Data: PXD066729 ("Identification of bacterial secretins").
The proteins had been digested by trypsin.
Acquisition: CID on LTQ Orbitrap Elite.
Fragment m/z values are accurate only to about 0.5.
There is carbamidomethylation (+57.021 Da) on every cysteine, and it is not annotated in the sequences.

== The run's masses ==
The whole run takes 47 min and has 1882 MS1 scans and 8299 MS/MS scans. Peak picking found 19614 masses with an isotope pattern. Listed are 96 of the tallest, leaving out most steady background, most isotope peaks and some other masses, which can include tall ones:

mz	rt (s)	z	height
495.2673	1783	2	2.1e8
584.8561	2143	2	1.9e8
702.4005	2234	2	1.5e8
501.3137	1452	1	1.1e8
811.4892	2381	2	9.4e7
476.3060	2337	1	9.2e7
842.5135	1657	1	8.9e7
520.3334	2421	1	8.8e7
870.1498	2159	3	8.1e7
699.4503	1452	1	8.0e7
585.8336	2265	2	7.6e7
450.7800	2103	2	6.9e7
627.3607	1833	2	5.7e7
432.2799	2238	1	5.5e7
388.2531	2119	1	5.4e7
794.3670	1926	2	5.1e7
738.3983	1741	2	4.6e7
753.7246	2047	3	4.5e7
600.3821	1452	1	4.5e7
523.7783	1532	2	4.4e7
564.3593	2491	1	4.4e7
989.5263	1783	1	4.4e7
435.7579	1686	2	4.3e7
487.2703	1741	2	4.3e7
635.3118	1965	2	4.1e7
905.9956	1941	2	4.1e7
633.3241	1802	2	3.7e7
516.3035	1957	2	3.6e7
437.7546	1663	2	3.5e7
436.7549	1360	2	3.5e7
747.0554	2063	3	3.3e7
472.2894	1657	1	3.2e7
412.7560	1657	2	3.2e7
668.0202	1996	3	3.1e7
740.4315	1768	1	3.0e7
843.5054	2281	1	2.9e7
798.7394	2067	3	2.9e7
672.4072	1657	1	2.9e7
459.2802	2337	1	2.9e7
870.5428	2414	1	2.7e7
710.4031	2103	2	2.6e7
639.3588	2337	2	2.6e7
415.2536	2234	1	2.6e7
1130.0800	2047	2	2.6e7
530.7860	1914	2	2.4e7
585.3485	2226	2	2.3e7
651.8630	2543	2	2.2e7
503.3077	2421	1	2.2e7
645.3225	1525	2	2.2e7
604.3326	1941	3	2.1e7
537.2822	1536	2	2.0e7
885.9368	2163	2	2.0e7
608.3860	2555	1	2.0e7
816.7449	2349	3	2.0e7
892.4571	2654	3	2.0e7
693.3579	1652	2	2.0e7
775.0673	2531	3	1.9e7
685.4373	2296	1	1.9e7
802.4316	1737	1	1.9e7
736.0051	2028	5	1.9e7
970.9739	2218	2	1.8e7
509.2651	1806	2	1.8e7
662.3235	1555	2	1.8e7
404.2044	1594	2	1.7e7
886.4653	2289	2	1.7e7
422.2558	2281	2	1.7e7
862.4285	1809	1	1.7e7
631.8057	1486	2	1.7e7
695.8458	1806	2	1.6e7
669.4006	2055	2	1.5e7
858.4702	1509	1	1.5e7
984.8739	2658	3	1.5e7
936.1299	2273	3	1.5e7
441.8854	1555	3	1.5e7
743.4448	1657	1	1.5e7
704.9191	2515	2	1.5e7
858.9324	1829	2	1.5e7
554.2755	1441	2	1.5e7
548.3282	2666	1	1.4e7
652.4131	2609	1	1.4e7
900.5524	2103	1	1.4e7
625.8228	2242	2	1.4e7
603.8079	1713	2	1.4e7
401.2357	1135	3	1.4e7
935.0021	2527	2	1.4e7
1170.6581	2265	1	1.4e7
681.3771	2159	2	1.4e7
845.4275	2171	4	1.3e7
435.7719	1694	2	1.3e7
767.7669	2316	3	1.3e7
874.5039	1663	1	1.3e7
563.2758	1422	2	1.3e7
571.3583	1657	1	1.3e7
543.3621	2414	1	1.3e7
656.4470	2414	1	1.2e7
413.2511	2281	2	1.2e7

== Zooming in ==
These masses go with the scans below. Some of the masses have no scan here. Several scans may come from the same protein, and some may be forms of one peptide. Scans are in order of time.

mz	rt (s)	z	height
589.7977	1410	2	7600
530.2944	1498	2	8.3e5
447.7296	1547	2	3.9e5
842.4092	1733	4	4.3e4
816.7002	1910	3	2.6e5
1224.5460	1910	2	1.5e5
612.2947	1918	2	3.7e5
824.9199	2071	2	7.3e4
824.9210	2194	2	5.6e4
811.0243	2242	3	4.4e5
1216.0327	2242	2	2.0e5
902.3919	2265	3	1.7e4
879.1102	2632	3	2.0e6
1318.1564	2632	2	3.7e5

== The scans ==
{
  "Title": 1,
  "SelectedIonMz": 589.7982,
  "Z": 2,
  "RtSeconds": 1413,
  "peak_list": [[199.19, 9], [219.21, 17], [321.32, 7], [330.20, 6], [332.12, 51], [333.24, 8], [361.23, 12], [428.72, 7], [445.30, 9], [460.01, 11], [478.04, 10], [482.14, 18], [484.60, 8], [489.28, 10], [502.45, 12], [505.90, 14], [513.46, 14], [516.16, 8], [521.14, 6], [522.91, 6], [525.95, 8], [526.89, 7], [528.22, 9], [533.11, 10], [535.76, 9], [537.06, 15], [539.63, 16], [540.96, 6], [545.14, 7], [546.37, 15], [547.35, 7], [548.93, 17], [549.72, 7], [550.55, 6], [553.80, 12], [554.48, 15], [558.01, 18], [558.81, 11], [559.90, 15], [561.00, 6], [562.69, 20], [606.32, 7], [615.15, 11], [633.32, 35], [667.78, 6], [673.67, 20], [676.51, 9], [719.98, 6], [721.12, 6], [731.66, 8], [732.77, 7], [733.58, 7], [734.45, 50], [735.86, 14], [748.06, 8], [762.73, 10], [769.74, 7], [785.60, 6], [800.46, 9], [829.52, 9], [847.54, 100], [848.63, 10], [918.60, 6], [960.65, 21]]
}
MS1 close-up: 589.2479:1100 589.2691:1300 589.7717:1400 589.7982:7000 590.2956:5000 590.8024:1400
Best candidate: M(ox)AILTSGQGER
Conf.: almost certain
Competing matches: none close
Protein: DUF4139 domain-containing protein (MXAN_0657, Q1DEJ8, Myxococcus xanthus)
Interpreted peaks: 361.23: y3; 489.28: y4; 633.32: y6; 734.45: y7; 847.54: y8; 960.65: y9; 219.21: b2; 332.12: b3; 445.30: b4; 829.52: y8-H2O; 800.46: b8-H2O; 546.37: y5 or b5; 848.63: y8 iso1

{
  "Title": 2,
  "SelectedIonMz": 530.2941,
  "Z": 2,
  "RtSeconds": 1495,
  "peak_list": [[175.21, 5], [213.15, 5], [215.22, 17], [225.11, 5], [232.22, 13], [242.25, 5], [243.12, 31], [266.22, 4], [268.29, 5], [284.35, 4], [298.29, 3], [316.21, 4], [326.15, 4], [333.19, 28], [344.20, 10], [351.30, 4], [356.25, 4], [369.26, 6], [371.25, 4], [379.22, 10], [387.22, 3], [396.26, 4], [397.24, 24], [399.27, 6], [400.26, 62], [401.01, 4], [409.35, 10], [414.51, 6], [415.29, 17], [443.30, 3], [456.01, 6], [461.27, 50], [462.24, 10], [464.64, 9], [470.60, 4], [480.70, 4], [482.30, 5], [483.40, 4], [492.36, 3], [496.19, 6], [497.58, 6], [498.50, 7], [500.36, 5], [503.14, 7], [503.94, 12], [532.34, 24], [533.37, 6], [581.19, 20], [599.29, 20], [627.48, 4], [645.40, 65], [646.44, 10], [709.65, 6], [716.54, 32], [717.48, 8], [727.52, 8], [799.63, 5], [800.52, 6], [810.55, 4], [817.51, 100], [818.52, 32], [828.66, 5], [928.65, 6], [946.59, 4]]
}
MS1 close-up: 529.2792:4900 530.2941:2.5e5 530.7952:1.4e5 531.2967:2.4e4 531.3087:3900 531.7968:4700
Best candidate: IQ(deam)TALAQTGR
Conf.: almost certain
Competing matches: none close
Protein: Penicillin-binding protein activator LpoB (MXAN_5684, Q1D0K1, Myxococcus xanthus)
Interpreted peaks: 175.21: y1; 232.22: y2; 333.19: y3; 461.27: y4; 532.34: y5; 645.40: y6; 716.54: y7; 817.51: y8; 409.35: y8^2; 946.59: y9; 243.12: b2; 344.20: b3; 415.29: b4; 599.29: b6; 727.52: b7; 443.30: y4-H2O; 627.48: y6-H2O; 400.26: y8-H2O^2; 225.11: b2-H2O; 326.15: b3-H2O; 397.24: b4-H2O; 810.55: b8-H2O; 215.22: a2; 387.22: a4; 500.36: a5; 462.24: y4 iso1; 533.37: y5 iso1; 646.44: y6 iso1; 717.48: y7 iso1; 818.52: y8 iso1

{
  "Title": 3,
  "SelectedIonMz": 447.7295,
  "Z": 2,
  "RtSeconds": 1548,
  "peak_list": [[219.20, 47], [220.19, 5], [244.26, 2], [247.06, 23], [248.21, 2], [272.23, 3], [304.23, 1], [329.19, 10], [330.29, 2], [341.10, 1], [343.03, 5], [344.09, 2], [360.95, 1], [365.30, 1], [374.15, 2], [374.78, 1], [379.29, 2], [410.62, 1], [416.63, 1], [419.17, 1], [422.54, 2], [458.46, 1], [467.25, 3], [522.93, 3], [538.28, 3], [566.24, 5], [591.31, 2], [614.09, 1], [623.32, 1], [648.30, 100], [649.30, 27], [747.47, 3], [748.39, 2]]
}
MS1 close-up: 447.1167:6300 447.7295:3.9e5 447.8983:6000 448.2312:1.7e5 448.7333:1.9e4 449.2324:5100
Best candidate: FVGM(diox)VGPR
Conf.: highly likely
Competing matches: none close
Protein: Outer membrane protein beta-barrel domain-containing protein (MXAN_5686, Q1D0J9, Myxococcus xanthus)
Interpreted peaks: 272.23: y2; 329.19: y3; 591.31: y5; 648.30: y6; 747.47: y7; 247.06: b2; 467.25: b4; 566.24: b5; 623.32: b6; 219.20: a2; 538.28: a5; 649.30: y6 iso1

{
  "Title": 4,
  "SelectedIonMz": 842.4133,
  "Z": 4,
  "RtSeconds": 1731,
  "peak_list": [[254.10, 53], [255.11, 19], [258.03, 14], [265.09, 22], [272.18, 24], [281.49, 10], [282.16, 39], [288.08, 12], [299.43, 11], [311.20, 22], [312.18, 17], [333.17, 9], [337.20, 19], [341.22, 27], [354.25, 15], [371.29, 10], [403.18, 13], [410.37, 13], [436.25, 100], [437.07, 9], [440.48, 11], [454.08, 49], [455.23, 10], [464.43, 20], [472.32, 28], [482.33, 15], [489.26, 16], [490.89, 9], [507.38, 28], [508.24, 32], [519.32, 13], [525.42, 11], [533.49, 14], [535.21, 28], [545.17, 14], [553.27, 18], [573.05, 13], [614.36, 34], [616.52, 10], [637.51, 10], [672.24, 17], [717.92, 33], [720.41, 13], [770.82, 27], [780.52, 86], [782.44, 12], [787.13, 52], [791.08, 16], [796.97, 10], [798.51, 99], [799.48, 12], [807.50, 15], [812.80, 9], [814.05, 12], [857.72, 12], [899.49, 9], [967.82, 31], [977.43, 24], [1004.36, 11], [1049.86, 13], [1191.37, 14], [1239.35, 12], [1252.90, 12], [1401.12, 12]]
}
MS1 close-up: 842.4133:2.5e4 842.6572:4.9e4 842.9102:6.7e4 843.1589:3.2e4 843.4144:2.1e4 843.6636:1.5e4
Best candidate: unknown

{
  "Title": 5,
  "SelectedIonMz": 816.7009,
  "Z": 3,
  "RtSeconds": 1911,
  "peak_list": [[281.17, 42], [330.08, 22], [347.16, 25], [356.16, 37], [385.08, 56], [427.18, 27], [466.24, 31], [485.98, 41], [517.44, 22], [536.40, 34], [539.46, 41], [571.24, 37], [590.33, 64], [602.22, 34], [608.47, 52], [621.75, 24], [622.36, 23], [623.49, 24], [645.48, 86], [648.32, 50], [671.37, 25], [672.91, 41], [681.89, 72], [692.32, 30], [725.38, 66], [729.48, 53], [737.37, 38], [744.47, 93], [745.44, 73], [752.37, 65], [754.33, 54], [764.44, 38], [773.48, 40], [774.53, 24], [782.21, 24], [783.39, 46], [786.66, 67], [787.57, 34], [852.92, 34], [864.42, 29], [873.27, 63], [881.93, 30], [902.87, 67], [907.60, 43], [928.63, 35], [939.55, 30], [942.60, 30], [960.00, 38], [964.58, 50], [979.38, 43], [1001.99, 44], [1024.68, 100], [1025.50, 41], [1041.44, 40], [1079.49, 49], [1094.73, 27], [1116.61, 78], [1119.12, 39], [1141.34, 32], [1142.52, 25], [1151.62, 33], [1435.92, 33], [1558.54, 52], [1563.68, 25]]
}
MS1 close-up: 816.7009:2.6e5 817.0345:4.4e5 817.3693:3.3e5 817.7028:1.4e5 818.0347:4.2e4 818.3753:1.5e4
Best candidate: QDIAEEYEYQQSGYVDPNTAK
Conf.: highly likely
Competing matches: none close
Protein: Penicillin-binding protein activator LpoB (MXAN_5684, Q1D0K1, Myxococcus xanthus)
Interpreted peaks: 645.48: y6; 744.47: y7; 907.60: y8; 964.58: y9; 590.33: y11^2; 881.93: y15^2; 852.92: b14^2; 902.87: b15^2; 960.00: b16^2; 1151.62: b20^2; 517.44: y10-H2O^2

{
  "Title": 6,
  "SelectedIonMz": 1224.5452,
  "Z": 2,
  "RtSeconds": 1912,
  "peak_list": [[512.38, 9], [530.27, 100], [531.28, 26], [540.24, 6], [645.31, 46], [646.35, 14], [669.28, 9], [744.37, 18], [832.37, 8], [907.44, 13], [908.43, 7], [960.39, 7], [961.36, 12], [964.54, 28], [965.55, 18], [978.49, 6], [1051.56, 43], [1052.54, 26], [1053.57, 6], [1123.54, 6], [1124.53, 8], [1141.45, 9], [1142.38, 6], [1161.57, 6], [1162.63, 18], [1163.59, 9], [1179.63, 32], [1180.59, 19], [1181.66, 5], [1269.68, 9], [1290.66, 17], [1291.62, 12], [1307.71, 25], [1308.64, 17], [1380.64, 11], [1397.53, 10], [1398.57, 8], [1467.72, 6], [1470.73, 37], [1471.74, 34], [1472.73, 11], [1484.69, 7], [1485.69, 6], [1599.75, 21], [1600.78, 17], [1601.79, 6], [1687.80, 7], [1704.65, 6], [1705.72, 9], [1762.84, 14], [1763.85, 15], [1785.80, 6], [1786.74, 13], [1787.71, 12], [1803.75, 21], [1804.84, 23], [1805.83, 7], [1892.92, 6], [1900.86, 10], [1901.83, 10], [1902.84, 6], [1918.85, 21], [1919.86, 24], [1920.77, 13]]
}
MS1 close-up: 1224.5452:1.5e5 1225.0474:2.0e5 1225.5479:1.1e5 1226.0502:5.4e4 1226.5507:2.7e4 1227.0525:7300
Same neutral mass as scan 5, in a different charge state and at about the same time. The peaks in common include that scan's y6, y7, y8 and y9.
Best candidate: QDIAEEYEYQQSGYVDPNTAK
Conf.: almost certain
Competing matches: none close
Protein: Penicillin-binding protein activator LpoB (MXAN_5684, Q1D0K1, Myxococcus xanthus)
Interpreted peaks: 530.27: y5; 645.31: y6; 744.37: y7; 907.44: y8; 964.54: y9; 1051.56: y10; 1179.63: y11; 1307.71: y12; 1470.73: y13; 1599.75: y14; 1762.84: y15; 978.49: b8; 1141.45: b9; 1269.68: b10; 1397.53: b11; 1484.69: b12; 1704.65: b14; 1803.75: b15; 1918.85: b16; 512.38: y5-H2O; 1161.57: y11-H2O; 1162.63: y11-NH3; 1290.66: y12-NH3; 540.24: b5-NH3; 669.28: b6-NH3; 832.37: b7-NH3; 960.39: b8-H2O; 961.36: b8-NH3; 1123.54: b9-H2O; 1124.53: b9-NH3; 1380.64: b11-NH3; 1467.72: b12-NH3; 1687.80: b14-NH3; 1785.80: b15-H2O; 1786.74: b15-NH3; 1900.86: b16-H2O; 531.28: y5 iso1; 646.35: y6 iso1; 908.43: y8 iso1; 965.55: y9 iso1; 1052.54: y10 iso1; 1142.38: b9 iso1; 1163.59: y11-NH3 iso1; 1180.59: y11 iso1; 1291.62: y12-NH3 iso1; 1308.64: y12 iso1; 1398.57: b11 iso1; 1471.74: y13 iso1; 1485.69: b12 iso1; 1600.78: y14 iso1; 1763.85: y15 iso1; 1787.71: b15-NH3 iso1; 1804.84: b15 iso1; 1919.86: b16 iso1

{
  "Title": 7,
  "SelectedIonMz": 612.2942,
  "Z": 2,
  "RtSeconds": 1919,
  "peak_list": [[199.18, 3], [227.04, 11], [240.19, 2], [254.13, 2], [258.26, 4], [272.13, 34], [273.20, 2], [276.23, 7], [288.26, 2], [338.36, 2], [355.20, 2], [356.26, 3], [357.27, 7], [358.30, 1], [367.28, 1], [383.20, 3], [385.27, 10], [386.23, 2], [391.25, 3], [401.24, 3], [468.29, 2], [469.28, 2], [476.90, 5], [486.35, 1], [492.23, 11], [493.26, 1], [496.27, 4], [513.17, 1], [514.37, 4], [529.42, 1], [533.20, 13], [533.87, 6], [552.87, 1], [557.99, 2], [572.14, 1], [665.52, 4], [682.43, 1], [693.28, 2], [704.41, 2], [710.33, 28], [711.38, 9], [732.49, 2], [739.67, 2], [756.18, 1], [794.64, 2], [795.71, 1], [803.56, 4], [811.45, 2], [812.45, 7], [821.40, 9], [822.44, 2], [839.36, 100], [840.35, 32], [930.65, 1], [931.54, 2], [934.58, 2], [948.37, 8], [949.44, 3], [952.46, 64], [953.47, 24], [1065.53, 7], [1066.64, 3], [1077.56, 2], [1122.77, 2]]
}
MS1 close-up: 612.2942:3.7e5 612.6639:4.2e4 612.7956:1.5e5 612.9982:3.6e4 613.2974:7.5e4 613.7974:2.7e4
Best candidate: TGLIEW(diox)TDEK
Conf.: highly likely
Competing matches: none close
Protein: Penicillin-binding protein activator LpoB (MXAN_5684, Q1D0K1, Myxococcus xanthus)
Interpreted peaks: 276.23: y2; 391.25: y3; 492.23: y4; 710.33: y5; 839.36: y6; 952.46: y7; 476.90: y7^2; 1065.53: y8; 533.20: y8^2; 272.13: b3; 385.27: b4; 514.37: b5; 948.37: b8; 1077.56: b9; 258.26: y2-H2O; 821.40: y6-H2O; 254.13: b3-H2O; 496.27: b5-H2O; 357.27: a4; 386.23: b4 iso1; 493.26: y4 iso1; 711.38: y5 iso1; 822.44: y6-H2O iso1; 840.35: y6 iso1; 949.44: b8 iso1; 953.47: y7 iso1; 1066.64: y8 iso1

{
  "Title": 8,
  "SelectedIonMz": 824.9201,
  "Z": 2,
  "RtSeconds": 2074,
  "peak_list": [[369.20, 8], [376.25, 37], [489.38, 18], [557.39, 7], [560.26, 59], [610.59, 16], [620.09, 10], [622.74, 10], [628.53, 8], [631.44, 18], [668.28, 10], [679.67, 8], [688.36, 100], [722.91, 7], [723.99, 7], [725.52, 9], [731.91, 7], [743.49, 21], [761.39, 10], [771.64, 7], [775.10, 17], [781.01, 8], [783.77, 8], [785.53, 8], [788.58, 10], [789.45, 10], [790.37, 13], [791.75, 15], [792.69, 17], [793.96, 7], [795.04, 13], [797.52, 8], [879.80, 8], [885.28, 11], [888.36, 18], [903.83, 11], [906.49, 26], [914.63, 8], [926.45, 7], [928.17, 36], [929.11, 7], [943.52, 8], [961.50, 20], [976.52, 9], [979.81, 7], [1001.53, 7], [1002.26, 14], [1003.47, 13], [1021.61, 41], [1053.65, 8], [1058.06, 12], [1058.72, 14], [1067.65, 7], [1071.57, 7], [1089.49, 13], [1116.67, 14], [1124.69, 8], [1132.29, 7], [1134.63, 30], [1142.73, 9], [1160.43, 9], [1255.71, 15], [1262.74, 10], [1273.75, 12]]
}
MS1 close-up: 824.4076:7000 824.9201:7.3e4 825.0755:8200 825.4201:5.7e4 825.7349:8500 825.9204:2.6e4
Best candidate: SVSLQLDW(diox)GAAINSR
Conf.: highly likely
Competing matches: none close
Protein: Outer membrane protein beta-barrel domain-containing protein (MXAN_5686, Q1D0J9, Myxococcus xanthus)
Interpreted peaks: 376.25: y3; 489.38: y4; 560.26: y5; 631.44: y6; 688.36: y7; 906.49: y8; 1021.61: y9; 1134.63: y10; 1262.74: y11; 731.91: y13^2; 628.53: b6; 743.49: b7; 961.50: b8; 1089.49: b10; 1273.75: b12; 722.91: y13-H2O^2; 369.20: b4-H2O; 725.52: b7-H2O; 943.52: b8-H2O; 1001.53: b9-NH3; 1071.57: b10-H2O; 1255.71: b12-H2O

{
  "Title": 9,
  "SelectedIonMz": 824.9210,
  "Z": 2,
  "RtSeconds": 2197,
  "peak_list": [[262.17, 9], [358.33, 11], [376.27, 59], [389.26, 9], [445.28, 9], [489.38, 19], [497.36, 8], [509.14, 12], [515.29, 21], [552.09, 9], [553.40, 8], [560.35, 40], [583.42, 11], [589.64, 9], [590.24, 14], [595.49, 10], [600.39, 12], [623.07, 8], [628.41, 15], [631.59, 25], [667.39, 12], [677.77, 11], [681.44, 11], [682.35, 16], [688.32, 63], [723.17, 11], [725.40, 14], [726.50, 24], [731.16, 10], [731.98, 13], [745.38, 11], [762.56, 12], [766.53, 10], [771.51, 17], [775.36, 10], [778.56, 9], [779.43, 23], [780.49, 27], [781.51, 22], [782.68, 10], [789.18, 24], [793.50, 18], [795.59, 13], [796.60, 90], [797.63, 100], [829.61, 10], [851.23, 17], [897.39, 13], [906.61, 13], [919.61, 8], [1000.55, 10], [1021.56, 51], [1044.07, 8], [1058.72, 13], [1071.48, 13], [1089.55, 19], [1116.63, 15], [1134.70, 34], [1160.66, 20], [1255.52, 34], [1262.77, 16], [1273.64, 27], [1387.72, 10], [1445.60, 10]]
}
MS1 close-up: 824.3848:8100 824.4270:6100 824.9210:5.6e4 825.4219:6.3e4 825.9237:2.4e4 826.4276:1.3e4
Same precursor as scan 8, but 2 min later. The peaks in common include that scan's y5, y6, y7, y8, y9, y10, y11 and y13^2.
Best candidate: SVSLQLDW(diox)GAAINSR
Conf.: highly likely
Competing matches: none close
Protein: Outer membrane protein beta-barrel domain-containing protein (MXAN_5686, Q1D0J9, Myxococcus xanthus)
Interpreted peaks: 262.17: y2; 376.27: y3; 489.38: y4; 560.35: y5; 631.59: y6; 688.32: y7; 906.61: y8; 1021.56: y9; 1134.70: y10; 1262.77: y11; 731.98: y13^2; 515.29: b5; 628.41: b6; 1089.55: b10; 1160.66: b11; 1273.64: b12; 1387.72: b13; 358.33: y3-H2O; 1116.63: y10-H2O; 497.36: b5-H2O; 725.40: b7-H2O; 726.50: b7-NH3; 1000.55: b9-H2O; 1071.48: b10-H2O; 600.39: a6

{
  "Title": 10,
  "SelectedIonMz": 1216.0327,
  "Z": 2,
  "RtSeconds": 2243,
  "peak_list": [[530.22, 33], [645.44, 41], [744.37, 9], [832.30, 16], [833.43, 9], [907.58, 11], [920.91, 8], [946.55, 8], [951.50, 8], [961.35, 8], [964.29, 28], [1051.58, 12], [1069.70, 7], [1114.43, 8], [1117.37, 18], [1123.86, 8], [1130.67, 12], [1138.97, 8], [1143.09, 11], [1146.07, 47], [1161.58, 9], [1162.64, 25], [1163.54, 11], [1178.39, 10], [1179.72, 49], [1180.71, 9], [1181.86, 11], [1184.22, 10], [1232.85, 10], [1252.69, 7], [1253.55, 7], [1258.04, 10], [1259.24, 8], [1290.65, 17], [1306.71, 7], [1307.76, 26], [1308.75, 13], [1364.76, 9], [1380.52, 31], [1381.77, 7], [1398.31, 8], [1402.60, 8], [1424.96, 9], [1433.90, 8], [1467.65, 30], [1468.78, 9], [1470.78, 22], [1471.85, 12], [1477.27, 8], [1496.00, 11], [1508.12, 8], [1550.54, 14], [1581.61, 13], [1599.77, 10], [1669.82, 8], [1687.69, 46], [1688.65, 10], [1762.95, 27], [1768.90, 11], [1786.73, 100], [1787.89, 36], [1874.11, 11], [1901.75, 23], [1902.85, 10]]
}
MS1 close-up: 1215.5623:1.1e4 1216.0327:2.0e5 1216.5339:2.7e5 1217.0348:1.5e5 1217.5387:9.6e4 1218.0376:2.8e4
Compared with scan 6, this peptide measures about 17.03 Da lighter. The peaks in common include that scan's y8, y9, y10, y11, y12, y13, y14 and y15. Moved by the same mass: that scan's b8 to 961.35, b10 to 1252.69, b11 to 1380.52, b12 to 1467.65, b14 to 1687.69.
Best candidate: (pyro)-QDIAEEYEYQQSGYVDPNTAK
Conf.: almost certain
Competing matches: none close
Protein: Penicillin-binding protein activator LpoB (MXAN_5684, Q1D0K1, Myxococcus xanthus)
Interpreted peaks: 530.22: y5; 645.44: y6; 744.37: y7; 907.58: y8; 964.29: y9; 1051.58: y10; 1179.72: y11; 1307.76: y12; 1470.78: y13; 1599.77: y14; 1762.95: y15; 832.30: b7; 961.35: b8; 1252.69: b10; 1380.52: b11; 1467.65: b12; 1687.69: b14; 1786.73: b15; 1901.75: b16; 1161.58: y11-H2O; 1162.64: y11-NH3; 1290.65: y12-NH3; 1669.82: b14-H2O; 1768.90: b15-H2O; 946.55: y16^2 or y9-H2O; 833.43: b7 iso1; 1163.54: y11-NH3 iso1; 1180.71: y11 iso1; 1253.55: b10 iso1; 1308.75: y12 iso1; 1468.78: b12 iso1; 1471.85: y13 iso1; 1688.65: b14 iso1; 1787.89: b15 iso1; 1902.85: b16 iso1

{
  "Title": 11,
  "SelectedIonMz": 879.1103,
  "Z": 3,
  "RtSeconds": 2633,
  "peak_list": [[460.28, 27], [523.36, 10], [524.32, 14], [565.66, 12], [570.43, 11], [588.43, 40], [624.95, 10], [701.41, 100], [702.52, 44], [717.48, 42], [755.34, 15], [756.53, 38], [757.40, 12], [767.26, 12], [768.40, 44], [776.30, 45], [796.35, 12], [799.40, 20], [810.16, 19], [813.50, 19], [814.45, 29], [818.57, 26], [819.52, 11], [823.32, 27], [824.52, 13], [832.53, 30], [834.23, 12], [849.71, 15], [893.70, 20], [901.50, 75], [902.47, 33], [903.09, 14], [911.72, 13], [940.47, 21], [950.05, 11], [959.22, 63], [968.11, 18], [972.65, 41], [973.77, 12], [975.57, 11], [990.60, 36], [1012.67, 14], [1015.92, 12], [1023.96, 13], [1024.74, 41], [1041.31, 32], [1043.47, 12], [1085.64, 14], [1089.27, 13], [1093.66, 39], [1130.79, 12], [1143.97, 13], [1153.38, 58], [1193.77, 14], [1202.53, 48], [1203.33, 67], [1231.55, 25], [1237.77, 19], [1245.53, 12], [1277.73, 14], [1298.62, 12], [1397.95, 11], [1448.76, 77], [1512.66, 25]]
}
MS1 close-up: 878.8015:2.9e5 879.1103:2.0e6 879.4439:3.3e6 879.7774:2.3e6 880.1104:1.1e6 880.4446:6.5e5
Best candidate: GPGQQTSVDFLM(ox)TGDLASIIQEVGR
Conf.: almost certain
Competing matches: none close
Protein: Penicillin-binding protein activator LpoB (MXAN_5684, Q1D0K1, Myxococcus xanthus)
Interpreted peaks: 460.28: y4; 588.43: y5; 701.41: y6; 814.45: y7; 901.50: y8; 972.65: y9; 1085.64: y10; 810.16: y15^2; 990.60: y18^2; 755.34: b8; 1277.73: b12; 776.30: b15^2; 832.53: b16^2; 911.72: b18^2; 968.11: b19^2; 1024.74: b20^2; 1153.38: b22^2; 1202.53: b23^2; 959.22: b19-H2O^2; 1193.77: b23-H2O^2; 702.52: y6 iso1; 902.47: y8 iso1; 973.77: y9 iso1

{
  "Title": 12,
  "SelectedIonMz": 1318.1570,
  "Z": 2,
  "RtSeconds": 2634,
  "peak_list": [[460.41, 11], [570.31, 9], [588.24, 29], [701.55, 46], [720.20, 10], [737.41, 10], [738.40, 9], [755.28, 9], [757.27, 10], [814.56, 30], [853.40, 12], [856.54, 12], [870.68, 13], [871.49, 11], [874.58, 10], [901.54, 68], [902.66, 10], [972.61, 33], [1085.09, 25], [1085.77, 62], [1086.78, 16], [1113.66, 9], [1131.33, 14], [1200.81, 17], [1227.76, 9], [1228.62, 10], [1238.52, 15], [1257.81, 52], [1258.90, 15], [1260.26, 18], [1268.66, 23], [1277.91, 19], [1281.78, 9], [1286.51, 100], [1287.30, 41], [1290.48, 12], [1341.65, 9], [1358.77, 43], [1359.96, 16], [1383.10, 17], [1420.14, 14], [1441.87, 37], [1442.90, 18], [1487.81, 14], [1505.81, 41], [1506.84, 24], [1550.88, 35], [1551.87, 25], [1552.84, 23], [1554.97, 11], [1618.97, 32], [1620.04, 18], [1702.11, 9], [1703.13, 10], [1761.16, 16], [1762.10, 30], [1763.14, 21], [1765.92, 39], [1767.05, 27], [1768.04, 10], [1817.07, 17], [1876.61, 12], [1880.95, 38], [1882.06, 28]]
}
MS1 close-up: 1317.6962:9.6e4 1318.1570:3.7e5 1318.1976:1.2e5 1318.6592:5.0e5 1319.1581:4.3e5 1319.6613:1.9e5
Same neutral mass as scan 11, in a different charge state and at about the same time. Shared peaks include that scan's b8, y4, y5, y6, y7, y8, y9 and y10.
Best candidate: GPGQQTSVDFLM(ox)TGDLASIIQEVGR
Conf.: almost certain
Competing matches: none close
Protein: Penicillin-binding protein activator LpoB (MXAN_5684, Q1D0K1, Myxococcus xanthus)
Interpreted peaks: 460.41: y4; 588.24: y5; 701.55: y6; 814.56: y7; 901.54: y8; 972.61: y9; 1085.77: y10; 1200.81: y11; 1257.81: y12; 1358.77: y13; 1505.81: y14; 1618.97: y15; 1765.92: y16; 1880.95: y17; 755.28: b8; 870.68: b9; 1550.88: b15; 570.31: y5-H2O; 1487.81: y14-H2O; 737.41: b8-H2O; 853.40: b9-NH3; 1113.66: b11-NH3; 902.66: y8 iso1; 1086.78: y10 iso1; 1258.90: y12 iso1; 1359.96: y13 iso1; 1506.84: y14 iso1; 1551.87: b15 iso1; 1620.04: y15 iso1; 1767.05: y16 iso1; 1882.06: y17 iso1

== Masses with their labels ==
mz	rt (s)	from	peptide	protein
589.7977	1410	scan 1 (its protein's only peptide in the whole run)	M(ox)AILTSGQGER	DUF4139 domain-containing protein (Q1DEJ8) (rests on one peptide)
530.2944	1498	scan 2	IQ(deam)TALAQTGR	Penicillin-binding protein activator LpoB (Q1D0K1)
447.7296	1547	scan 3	FVGM(diox)VGPR	Outer membrane protein beta-barrel domain-containing protein (Q1D0J9)
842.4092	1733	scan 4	unknown	-
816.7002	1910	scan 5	QDIAEEYEYQQSGYVDPNTAK	Penicillin-binding protein activator LpoB (Q1D0K1)
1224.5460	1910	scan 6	QDIAEEYEYQQSGYVDPNTAK	Penicillin-binding protein activator LpoB (Q1D0K1)
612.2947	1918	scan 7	TGLIEW(diox)TDEK	Penicillin-binding protein activator LpoB (Q1D0K1)
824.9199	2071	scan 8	SVSLQLDW(diox)GAAINSR	Outer membrane protein beta-barrel domain-containing protein (Q1D0J9)
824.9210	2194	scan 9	SVSLQLDW(diox)GAAINSR	Outer membrane protein beta-barrel domain-containing protein (Q1D0J9)
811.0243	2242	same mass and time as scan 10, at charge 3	(pyro)-QDIAEEYEYQQSGYVDPNTAK	Penicillin-binding protein activator LpoB (Q1D0K1)
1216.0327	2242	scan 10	(pyro)-QDIAEEYEYQQSGYVDPNTAK	Penicillin-binding protein activator LpoB (Q1D0K1)
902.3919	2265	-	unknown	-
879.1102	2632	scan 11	GPGQQTSVDFLM(ox)TGDLASIIQEVGR	Penicillin-binding protein activator LpoB (Q1D0K1)
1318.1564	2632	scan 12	GPGQQTSVDFLM(ox)TGDLASIIQEVGR	Penicillin-binding protein activator LpoB (Q1D0K1)

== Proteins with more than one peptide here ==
- Scans 2, 5, 6, 7, 10, 11 and 12: 4 peptides of Penicillin-binding protein activator LpoB (MXAN_5684, Q1D0K1, Myxococcus xanthus). These scans cover residues 99-108, 118-163 and 180-189 of its 202 residues.
- Scans 3, 8 and 9: 2 peptides of Outer membrane protein beta-barrel domain-containing protein (MXAN_5686, Q1D0J9, Myxococcus xanthus). These scans cover residues 50-64 and 105-112 of its 188 residues.